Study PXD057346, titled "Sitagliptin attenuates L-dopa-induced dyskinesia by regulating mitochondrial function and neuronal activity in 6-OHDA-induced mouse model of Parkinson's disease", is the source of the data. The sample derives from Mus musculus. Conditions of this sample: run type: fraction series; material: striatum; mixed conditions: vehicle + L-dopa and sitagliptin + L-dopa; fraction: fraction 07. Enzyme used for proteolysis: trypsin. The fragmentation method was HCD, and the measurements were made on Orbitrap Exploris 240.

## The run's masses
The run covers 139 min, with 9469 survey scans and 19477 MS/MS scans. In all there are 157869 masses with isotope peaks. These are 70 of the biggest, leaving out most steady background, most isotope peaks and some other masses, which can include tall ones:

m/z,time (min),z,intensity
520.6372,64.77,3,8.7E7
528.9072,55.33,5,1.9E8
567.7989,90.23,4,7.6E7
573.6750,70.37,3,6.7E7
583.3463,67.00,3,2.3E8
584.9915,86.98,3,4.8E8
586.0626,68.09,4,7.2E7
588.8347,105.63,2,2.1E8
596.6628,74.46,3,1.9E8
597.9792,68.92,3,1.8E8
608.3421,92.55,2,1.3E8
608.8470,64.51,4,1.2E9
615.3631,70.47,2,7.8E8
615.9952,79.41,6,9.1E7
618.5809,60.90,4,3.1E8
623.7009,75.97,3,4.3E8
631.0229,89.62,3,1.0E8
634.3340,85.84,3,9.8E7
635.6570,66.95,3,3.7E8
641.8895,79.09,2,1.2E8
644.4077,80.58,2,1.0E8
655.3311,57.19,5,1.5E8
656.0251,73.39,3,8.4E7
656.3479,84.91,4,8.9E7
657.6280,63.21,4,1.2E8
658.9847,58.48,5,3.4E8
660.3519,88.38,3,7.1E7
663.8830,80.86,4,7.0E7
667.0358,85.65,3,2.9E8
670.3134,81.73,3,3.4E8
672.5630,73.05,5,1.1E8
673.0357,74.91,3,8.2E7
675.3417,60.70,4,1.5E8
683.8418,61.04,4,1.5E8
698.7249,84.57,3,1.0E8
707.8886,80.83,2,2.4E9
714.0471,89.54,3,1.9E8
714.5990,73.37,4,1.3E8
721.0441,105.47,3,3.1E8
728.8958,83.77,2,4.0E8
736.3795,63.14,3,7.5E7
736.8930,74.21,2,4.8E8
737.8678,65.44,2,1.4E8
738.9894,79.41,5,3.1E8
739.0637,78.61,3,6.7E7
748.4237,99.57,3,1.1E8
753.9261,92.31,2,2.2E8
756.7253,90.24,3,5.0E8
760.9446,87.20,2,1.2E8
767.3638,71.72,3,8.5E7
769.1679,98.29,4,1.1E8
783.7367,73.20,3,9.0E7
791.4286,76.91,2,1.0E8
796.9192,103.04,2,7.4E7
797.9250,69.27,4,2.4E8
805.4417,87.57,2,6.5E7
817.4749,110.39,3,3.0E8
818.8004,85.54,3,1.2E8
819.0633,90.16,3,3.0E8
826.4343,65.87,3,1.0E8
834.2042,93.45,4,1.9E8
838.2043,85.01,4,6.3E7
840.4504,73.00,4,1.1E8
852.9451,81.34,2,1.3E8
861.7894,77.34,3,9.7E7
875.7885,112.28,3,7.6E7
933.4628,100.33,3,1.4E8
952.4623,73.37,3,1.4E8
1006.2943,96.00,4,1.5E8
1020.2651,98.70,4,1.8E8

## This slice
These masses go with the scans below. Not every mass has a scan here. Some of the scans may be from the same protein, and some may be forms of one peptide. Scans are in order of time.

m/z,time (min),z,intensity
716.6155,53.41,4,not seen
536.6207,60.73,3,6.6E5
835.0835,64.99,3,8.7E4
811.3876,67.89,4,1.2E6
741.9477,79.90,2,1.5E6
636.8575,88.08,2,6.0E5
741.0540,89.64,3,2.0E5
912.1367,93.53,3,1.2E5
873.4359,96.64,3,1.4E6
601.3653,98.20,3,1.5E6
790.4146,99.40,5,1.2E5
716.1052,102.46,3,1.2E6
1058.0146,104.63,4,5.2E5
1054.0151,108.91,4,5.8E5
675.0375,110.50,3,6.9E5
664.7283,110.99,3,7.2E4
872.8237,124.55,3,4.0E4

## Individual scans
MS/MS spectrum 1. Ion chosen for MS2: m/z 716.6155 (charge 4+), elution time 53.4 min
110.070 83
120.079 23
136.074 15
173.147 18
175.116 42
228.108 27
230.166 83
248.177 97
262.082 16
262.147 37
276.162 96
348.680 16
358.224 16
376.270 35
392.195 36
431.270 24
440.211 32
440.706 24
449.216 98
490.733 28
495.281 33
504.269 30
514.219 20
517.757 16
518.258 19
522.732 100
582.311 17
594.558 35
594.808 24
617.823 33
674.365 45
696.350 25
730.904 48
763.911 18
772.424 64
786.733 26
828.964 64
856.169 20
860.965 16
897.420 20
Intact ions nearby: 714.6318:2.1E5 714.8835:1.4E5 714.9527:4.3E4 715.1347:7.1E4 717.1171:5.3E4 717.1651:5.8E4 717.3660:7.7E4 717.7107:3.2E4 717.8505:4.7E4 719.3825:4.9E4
Sequence: [+229.1629]-QHSNSNM[+15.9949]VIM[+15.9949]LIGNK[+229.1629]SDLESR - 99%
Source protein: Ras-related protein Rab-2A (Rab2a, P53994)
Annotation:
- immonium H, 110.070
- y1, 175.116
- cleaved tag, 230.166
- internal NM[+15.9949], 262.082
- y2, 262.147
- b4(2+), 348.680
- b1, 358.224
- b5(2+), 392.195
- b6-18(2+), 440.211
- b6-17(2+), 440.706
- b6(2+), 449.216
- b2, 495.281
- y4, 504.269
- b7-17(2+), 514.219
- b7(2+), 522.732
- b3, 582.311
- y9(2+), 617.823
- y10(2+), 674.365
- b4, 696.350
- y11(2+), 730.904
- y13-64(2+), 828.964
- y13(2+), 860.965
- b6, 897.420

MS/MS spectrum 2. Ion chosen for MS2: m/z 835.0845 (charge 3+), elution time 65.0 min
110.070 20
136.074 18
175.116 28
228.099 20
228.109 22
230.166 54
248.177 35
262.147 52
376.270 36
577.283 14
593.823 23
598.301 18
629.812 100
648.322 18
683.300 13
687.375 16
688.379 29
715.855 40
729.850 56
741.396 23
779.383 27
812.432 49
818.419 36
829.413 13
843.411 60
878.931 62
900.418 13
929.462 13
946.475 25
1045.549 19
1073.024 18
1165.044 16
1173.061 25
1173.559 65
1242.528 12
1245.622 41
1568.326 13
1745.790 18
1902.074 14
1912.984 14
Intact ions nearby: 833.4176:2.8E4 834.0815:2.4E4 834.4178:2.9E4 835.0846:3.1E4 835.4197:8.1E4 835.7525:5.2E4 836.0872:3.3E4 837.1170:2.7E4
Sequence: [+229.1629]-EVSGRAWQDAEVQAVASVESR - 99%
Source protein: G protein-regulated inducer of neurite outgrowth 3 (Gprin3, Q8BWS5)
Annotation:
- y1, 175.116
- cleaved tag, 230.166
- y2, 262.147
- y5, 577.283
- b9(2+), 629.812
- y6, 648.322
- b11(2+), 729.850
- b5-17, 741.396
- b12(2+), 779.383
- b6-17, 812.432
- y8, 818.419
- precursor-17(3+), 829.413
- b13(2+), 843.411
- b14(2+), 878.931
- y9-17, 929.462
- y9, 946.475
- y10, 1045.549
- y20(2+), 1073.024
- y12, 1245.622

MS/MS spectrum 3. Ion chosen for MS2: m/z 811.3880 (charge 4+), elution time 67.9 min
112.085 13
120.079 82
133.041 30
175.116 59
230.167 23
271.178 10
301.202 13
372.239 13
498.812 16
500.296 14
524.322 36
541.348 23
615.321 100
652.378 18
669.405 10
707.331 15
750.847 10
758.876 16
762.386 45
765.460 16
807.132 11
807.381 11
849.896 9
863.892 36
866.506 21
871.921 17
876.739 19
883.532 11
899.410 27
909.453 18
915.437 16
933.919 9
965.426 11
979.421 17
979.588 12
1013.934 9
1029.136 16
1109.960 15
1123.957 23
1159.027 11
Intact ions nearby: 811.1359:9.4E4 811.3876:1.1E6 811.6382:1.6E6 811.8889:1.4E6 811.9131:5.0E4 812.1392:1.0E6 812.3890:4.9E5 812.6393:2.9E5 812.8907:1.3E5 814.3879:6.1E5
Sequence: [+229.1629]-AAQDFFSTC[+57.0215]RSPEAC[+57.0215]C[+57.0215]ELTLQPLRR - 99%
Source protein: Uroporphyrinogen decarboxylase (Urod, P70697)
Annotation:
- immonium R-17, 112.085
- immonium F, 120.079
- immonium C(cam), 133.041
- y1, 175.116
- cleaved tag, 230.167
- y4(2+), 271.178
- b1, 301.202
- b2, 372.239
- y8(2+), 498.812
- b3, 500.296
- y4-17, 524.322
- y4, 541.348
- b4, 615.321
- y5-17, 652.378
- y5, 669.405
- b10(2+), 707.331
- b11(2+), 750.847
- y12(2+), 758.876
- b5, 762.386
- y6-17, 765.460
- precursor-17(4+), 807.132
- precursor-17(4+) 13C, 807.381
- b13(2+), 863.892
- y7-17, 866.506
- y14(2+), 871.921
- y21(3+), 876.739
- y7, 883.532
- b14(2+), 899.410
- b6, 909.453
- y15(2+), 915.437
- b15(2+), 979.421
- y8-17, 979.588
- b17(2+), 1123.957
- y19-17(2+), 1159.027

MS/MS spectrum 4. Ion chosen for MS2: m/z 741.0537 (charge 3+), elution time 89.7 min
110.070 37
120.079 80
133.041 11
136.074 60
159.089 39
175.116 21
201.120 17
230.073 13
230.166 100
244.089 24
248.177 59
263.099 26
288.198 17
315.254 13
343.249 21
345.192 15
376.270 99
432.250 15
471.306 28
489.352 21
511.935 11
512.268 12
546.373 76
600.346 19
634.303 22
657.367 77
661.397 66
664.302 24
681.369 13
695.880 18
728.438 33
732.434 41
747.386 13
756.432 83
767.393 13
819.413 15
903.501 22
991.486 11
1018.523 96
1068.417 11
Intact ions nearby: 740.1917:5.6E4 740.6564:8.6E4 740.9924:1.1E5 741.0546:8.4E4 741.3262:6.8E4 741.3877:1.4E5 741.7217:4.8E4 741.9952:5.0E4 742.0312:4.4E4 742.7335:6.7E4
Sequence: [+229.1629]-IQEGVFDIN[+0.9840]NEAN[+0.9840]GIK[+229.1629] - 60% / [+229.1629]-IQEGVFDINN[+0.9840]EAN[+0.9840]GIK[+229.1629] - 35%
The site of the modification is ambiguous.
Source protein: Ras-related protein Rab-2A (Rab2a, P53994)
Annotation, assuming the first:
- immonium F, 120.079
- internal N[+0.9840]N, 230.073
- cleaved tag, 230.166
- internal NE, 244.089
- internal FD, 263.099
- a1, 315.254
- b1, 343.249
- y1, 376.270
- b2, 471.306
- y2, 489.352
- y3, 546.373
- b3, 600.346
- b4, 657.367
- y4, 661.397
- a5, 728.438
- y5, 732.434
- b5, 756.432
- b6, 903.501
- b7, 1018.523

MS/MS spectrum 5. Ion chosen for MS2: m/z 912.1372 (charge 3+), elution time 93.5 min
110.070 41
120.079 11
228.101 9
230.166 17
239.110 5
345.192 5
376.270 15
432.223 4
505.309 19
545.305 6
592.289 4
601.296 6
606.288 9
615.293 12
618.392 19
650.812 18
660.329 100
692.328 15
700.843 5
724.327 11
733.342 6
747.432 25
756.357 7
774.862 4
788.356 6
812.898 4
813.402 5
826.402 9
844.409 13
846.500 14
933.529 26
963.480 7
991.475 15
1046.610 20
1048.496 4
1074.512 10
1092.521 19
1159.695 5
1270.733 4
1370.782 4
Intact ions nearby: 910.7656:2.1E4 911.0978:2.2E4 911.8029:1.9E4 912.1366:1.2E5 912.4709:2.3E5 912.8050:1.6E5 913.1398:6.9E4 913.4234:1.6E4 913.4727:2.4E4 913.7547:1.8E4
Sequence: [+229.1629]-DSLDPSFTHAM[+15.9949]QLLSVEIEK[+229.1629] - 99%
Source protein: KH domain-containing, RNA-binding, signal transduction-associated protein 1 (Khdrbs1, Q60749)
Annotation:
- immonium H, 110.070
- immonium F, 120.079
- cleaved tag, 230.166
- internal TH, 239.110
- b1, 345.192
- y1, 376.270
- b2, 432.223
- y2, 505.309
- b3, 545.305
- b9-18(2+), 606.288
- b9(2+), 615.293
- y3, 618.392
- b10(2+), 650.812
- b4, 660.329
- b11(2+), 724.327
- y4, 747.432
- b12(2+), 788.356
- b6-18, 826.402
- b6, 844.409
- y5, 846.500
- y6, 933.529
- a7, 963.480
- b7, 991.475
- y7, 1046.610
- b8-18, 1074.512
- b8, 1092.521
- y8, 1159.695
- y9-17, 1270.733
- y10-64, 1370.782

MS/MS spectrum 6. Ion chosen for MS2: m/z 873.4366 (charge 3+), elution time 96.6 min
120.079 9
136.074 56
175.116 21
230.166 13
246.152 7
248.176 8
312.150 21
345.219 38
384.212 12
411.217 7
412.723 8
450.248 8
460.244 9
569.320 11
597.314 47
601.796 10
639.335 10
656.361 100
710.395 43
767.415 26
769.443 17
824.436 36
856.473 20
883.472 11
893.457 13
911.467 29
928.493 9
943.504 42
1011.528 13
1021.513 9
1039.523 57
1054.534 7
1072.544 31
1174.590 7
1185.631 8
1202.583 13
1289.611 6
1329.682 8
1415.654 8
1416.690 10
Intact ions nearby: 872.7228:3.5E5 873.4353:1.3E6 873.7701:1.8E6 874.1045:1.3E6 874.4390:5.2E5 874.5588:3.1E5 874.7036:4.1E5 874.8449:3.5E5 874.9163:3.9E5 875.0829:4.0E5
Sequence: [+229.1629]-YGFLGGSQYSGSLESSIPVDVAR - 99%
Source protein: TBC1 domain family member 10B (Tbc1d10b, Q8BHL3)
Annotation:
- immonium F, 120.079
- immonium Y, 136.074
- y1, 175.116
- cleaved tag, 230.166
- y2, 246.152
- internal PVD, 312.150
- y3, 345.219
- internal PVDV, 411.217
- b2, 450.248
- y4, 460.244
- a3, 569.320
- b3, 597.314
- y6-17, 639.335
- y6, 656.361
- b4, 710.395
- b5, 767.415
- y7, 769.443
- b6, 824.436
- y8, 856.473
- a7, 883.472
- b7-18, 893.457
- b7, 911.467
- y9, 943.504
- a8, 1011.528
- b8-18, 1021.513
- b8, 1039.523
- y10-18, 1054.534
- y10, 1072.544
- a9, 1174.590
- y11, 1185.631
- b9, 1202.583
- b10, 1289.611
- y13, 1329.682
- b12-18, 1415.654

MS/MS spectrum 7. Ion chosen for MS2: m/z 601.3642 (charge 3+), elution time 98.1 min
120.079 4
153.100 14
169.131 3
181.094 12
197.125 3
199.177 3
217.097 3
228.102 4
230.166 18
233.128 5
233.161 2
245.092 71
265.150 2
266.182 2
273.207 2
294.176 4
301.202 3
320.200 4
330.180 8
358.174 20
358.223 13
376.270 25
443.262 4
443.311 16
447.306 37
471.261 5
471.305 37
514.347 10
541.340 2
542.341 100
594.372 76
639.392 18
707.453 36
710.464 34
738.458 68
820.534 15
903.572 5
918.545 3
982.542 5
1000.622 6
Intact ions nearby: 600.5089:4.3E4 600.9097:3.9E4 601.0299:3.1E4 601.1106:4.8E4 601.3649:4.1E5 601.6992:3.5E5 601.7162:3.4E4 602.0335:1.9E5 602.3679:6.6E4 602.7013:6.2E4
Sequence: [+229.1629]-AGLAPVPM[+15.9949]IIFAK[+229.1629] - 99%
Source protein: Uroporphyrinogen decarboxylase (Urod, P70697)
Annotation:
- immonium F, 120.079
- internal PV-28, 169.131
- internal PV, 197.125
- internal PM[+15.9949]-28, 217.097
- cleaved tag, 230.166
- internal PM[+15.9949], 245.092
- a1, 273.207
- internal PVP, 294.176
- b1, 301.202
- internal PM[+15.9949]I, 358.174
- b2, 358.223
- y1, 376.270
- a3, 443.311
- y2, 447.306
- b3, 471.305
- a4, 514.347
- b4, 542.341
- y3, 594.372
- b5, 639.392
- y4, 707.453
- a6, 710.464
- b6, 738.458
- y5, 820.534
- y6-64, 903.572
- b8-64, 918.545
- b8, 982.542
- y7-64, 1000.622

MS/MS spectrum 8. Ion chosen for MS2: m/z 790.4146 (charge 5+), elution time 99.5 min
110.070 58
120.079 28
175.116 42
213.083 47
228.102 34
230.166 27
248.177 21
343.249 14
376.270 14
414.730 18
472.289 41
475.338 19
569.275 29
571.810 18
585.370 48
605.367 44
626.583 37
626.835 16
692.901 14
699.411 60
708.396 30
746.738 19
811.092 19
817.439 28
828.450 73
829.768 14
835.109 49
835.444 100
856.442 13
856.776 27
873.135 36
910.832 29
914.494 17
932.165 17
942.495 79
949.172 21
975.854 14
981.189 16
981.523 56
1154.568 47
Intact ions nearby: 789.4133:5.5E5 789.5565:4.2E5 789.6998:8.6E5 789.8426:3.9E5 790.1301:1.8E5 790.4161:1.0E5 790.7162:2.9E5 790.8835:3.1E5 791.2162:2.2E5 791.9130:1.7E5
Sequence: [+229.1629]-LELNENPDILHQDIQQVRDM[+15.9949]IITRPDIGFLR picked at isotope +1 - 75%
Source protein: Clavesin-1 (Clvs1, Q9D4C9), if the peptide is right
Annotation:
- immonium H, 110.070
- immonium F, 120.079
- y1, 175.116
- cleaved tag, 230.166
- b1, 343.249
- b2, 472.289
- b3, 585.370
- y5, 605.367
- b4, 699.411
- y7, 817.439
- b5, 828.450
- y21(3+), 856.442
- y21(3+) 13C, 856.776
- a6, 914.494
- b6, 942.495
- b8, 1154.568

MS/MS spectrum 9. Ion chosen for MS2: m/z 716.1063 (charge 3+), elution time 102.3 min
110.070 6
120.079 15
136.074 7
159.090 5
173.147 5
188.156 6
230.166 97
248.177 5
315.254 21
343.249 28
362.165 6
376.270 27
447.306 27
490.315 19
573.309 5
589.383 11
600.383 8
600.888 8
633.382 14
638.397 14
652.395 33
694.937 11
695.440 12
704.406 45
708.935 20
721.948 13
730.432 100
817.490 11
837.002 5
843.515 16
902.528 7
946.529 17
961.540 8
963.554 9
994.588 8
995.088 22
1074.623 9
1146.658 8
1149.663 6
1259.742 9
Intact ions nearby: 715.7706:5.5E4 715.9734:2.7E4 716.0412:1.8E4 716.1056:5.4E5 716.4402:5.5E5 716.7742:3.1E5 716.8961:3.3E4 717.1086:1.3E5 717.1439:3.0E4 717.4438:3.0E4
Sequence: [+229.1629]-IFVDIEK[+229.1629]LPWAK[+229.1629] - 99%
Source protein: Glycogen phosphorylase, liver form (Pygl, Q9ET01)
Annotation:
- immonium F, 120.079
- immonium W, 159.090
- cleaved tag, 230.166
- a1, 315.254
- b1, 343.249
- internal FVD, 362.165
- y1, 376.270
- y2, 447.306
- b2, 490.315
- b3, 589.383
- internal IEK[+229.1629], 600.383
- y6(2+), 600.888
- y3, 633.382
- b7(2+), 652.395
- b4, 704.406
- b8(2+), 708.935
- y8(2+), 721.948
- y4, 730.432
- b5, 817.490
- y5, 843.515
- y11(2+), 902.528
- b6, 946.529

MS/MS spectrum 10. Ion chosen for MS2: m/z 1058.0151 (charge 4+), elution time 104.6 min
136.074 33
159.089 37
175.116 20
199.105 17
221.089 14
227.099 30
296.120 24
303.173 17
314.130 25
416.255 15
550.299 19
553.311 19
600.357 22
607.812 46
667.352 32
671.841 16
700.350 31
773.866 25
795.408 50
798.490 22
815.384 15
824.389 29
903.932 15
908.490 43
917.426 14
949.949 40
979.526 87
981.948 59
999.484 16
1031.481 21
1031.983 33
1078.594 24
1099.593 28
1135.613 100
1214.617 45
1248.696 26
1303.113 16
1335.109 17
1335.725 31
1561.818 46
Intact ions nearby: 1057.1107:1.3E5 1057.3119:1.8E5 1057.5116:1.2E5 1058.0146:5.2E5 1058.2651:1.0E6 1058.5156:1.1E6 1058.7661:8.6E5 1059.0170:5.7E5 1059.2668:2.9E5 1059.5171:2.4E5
Sequence: [+229.1629]-VRDVVWDDQGM[+15.9949]TWEVYGASLDPESLGVAIQNHLQR - 99%
Source protein: G protein-regulated inducer of neurite outgrowth 3 (Gprin3, Q8BWS5)
Annotation:
- immonium Y, 136.074
- immonium W, 159.089
- y1, 175.116
- internal PE-28, 199.105
- internal YG, 221.089
- internal PE, 227.099
- internal PES-18, 296.120
- y2, 303.173
- internal PES, 314.130
- y3, 416.255
- b7(2+), 550.299
- y4, 553.311
- b3, 600.357
- b8(2+), 607.812
- y5, 667.352
- b9(2+), 671.841
- b10(2+), 700.350
- b11(2+), 773.866
- y6, 795.408
- b5, 798.490
- b12-18(2+), 815.384
- b12(2+), 824.389
- y7, 908.490
- b13(2+), 917.426
- y8, 979.526
- b14(2+), 981.948
- b15(2+), 1031.481
- b15(2+) 13C, 1031.983
- y9, 1078.594
- b7, 1099.593
- y10, 1135.613
- b8, 1214.617
- y11, 1248.696
- y12, 1335.725
- y14, 1561.818

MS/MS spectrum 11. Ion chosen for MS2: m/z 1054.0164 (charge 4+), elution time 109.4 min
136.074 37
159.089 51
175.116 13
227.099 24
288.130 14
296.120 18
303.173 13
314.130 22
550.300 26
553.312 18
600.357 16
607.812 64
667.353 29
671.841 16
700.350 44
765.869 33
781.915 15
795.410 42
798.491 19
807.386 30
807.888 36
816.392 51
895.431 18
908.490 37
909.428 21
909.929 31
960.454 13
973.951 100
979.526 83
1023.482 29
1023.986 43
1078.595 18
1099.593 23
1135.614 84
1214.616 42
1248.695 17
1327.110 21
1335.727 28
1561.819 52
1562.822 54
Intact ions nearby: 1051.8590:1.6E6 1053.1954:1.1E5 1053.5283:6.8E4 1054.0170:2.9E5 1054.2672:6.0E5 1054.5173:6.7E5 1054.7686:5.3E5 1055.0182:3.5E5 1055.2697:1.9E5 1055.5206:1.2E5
Compared with scan 10, the neutral mass is about 15.99 Da lighter. Recurring here: that scan's y6, y7, y8, y9, y10, y11, y12 and y14. Moved by the same mass, divided by the ion's charge: scan 10's b11(2+) to 765.869, b12(2+) to 816.392, b13(2+) to 909.428, b14(2+) to 973.951, b15(2+) to 1023.482.
Sequence: [+229.1629]-VRDVVWDDQGMTWEVYGASLDPESLGVAIQNHLQR - 99%
Source protein: G protein-regulated inducer of neurite outgrowth 3 (Gprin3, Q8BWS5)
Annotation:
- immonium Y, 136.074
- immonium W, 159.089
- y1, 175.116
- internal PE, 227.099
- internal TW, 288.130
- internal PES-18, 296.120
- y2, 303.173
- internal PES, 314.130
- b7(2+), 550.300
- y4, 553.312
- b3, 600.357
- b8(2+), 607.812
- y5, 667.353
- b9(2+), 671.841
- b10(2+), 700.350
- b11(2+), 765.869
- y6, 795.410
- b5, 798.491
- b12-18(2+), 807.386
- b12-18(2+) 13C, 807.888
- b12(2+), 816.392
- y7, 908.490
- b13(2+), 909.428
- b13(2+) 13C, 909.929
- b14(2+), 973.951
- y8, 979.526
- b15(2+), 1023.482
- b15(2+) 13C, 1023.986
- y9, 1078.595
- b7, 1099.593
- y10, 1135.614
- b8, 1214.616
- y11, 1248.695
- y12, 1335.727
- y14, 1561.819
- y14 13C, 1562.822

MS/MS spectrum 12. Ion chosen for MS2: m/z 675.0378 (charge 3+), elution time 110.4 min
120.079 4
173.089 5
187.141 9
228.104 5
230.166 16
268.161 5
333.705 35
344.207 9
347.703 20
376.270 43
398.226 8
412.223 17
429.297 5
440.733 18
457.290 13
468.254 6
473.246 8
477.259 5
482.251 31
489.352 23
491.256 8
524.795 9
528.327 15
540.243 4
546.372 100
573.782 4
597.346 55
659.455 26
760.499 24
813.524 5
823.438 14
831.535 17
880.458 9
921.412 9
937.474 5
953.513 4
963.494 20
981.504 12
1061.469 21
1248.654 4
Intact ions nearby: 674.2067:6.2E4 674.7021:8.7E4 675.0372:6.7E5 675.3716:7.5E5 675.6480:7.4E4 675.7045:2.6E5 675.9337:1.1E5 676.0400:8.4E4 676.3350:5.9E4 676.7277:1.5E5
Sequence: [+229.1629]-LPEPEALDLPDDLK[+229.1629] - 60%
Source protein: Midasin (Mdn1, A2ANY6), if the peptide is right
Annotation:
- y1, 376.270
- y2, 489.352

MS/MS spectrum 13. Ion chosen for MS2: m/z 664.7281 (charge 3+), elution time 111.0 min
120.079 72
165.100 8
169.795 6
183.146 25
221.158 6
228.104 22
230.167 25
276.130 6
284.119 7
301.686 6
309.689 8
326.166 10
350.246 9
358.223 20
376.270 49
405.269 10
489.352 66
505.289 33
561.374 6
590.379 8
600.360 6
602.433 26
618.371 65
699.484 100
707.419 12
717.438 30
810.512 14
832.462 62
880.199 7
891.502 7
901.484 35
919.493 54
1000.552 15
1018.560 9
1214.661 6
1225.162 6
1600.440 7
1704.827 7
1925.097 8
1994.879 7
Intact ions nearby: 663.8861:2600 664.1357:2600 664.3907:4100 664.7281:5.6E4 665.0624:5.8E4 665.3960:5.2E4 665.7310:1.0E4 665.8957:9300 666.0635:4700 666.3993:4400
Sequence: [+229.1629]-QFLVDSVFQPILK[+229.1629] - 99%
Source protein: Midasin (Mdn1, A2ANY6)
Annotation:
- immonium F, 120.079
- cleaved tag, 230.167
- internal FQ, 276.130
- y4(2+), 350.246
- b1, 358.223
- y1, 376.270
- y2, 489.352
- b2, 505.289
- a3, 590.379
- b3-18, 600.360
- y3, 602.433
- b3, 618.371
- y4, 699.484
- b4, 717.438
- y5-17, 810.512
- b5, 832.462
- a6, 891.502
- b6-18, 901.484
- b6, 919.493
- b7-18, 1000.552
- b7, 1018.560

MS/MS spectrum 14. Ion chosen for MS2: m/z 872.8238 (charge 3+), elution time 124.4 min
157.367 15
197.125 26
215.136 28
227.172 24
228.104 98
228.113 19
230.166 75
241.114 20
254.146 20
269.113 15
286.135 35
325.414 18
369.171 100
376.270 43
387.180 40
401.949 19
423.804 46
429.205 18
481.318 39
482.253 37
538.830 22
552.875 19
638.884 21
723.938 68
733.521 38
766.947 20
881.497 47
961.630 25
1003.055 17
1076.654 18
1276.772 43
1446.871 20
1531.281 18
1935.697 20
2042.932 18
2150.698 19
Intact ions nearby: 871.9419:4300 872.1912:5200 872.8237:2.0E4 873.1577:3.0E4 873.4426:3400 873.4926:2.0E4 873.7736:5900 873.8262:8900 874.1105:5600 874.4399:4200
Sequence: no reliable match

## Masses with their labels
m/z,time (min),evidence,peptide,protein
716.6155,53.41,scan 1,[+229.1629]-QHSNSNM[+15.9949]VIM[+15.9949]LIGNK[+229.1629]SDLESR,Rab2a
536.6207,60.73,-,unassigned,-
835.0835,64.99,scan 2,[+229.1629]-EVSGRAWQDAEVQAVASVESR,Gprin3
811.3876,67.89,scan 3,[+229.1629]-AAQDFFSTC[+57.0215]RSPEAC[+57.0215]C[+57.0215]ELTLQPLRR,Urod
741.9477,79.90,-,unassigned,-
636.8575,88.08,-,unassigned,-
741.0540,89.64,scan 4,[+229.1629]-IQEGVFDIN[+0.9840]NEAN[+0.9840]GIK[+229.1629] (site uncertain),Rab2a
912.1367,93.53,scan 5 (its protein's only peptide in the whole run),[+229.1629]-DSLDPSFTHAM[+15.9949]QLLSVEIEK[+229.1629],Khdrbs1 (rests on one peptide)
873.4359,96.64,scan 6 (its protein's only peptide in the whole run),[+229.1629]-YGFLGGSQYSGSLESSIPVDVAR,Tbc1d10b (rests on one peptide)
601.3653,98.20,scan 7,[+229.1629]-AGLAPVPM[+15.9949]IIFAK[+229.1629],Urod
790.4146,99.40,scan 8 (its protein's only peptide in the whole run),[+229.1629]-LELNENPDILHQDIQQVRDM[+15.9949]IITRPDIGFLR picked at isotope +1 (uncertain),"Clvs1, if the peptide is right (rests on one peptide)"
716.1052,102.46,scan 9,[+229.1629]-IFVDIEK[+229.1629]LPWAK[+229.1629],Pygl
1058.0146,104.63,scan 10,[+229.1629]-VRDVVWDDQGM[+15.9949]TWEVYGASLDPESLGVAIQNHLQR,Gprin3
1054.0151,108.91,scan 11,[+229.1629]-VRDVVWDDQGMTWEVYGASLDPESLGVAIQNHLQR,Gprin3
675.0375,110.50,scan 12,[+229.1629]-LPEPEALDLPDDLK[+229.1629] (uncertain),"Mdn1, if the peptide is right"
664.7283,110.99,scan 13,[+229.1629]-QFLVDSVFQPILK[+229.1629],Mdn1
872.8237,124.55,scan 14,unassigned,-

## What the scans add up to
- Scans 1 and 4: 2 peptides of Ras-related protein Rab-2A (Rab2a, P53994). These scans cover residues 106-126 and 171-186 of its 212 residues.
- Scans 2, 10 and 11: 2 peptides of G protein-regulated inducer of neurite outgrowth 3 (Gprin3, Q8BWS5). These scans cover residues 302-322 and 668-702 of its 763 residues.
- Scans 3 and 7: 2 peptides of Uroporphyrinogen decarboxylase (Urod, P70697). These scans cover residues 51-75 and 251-263 of its 367 residues.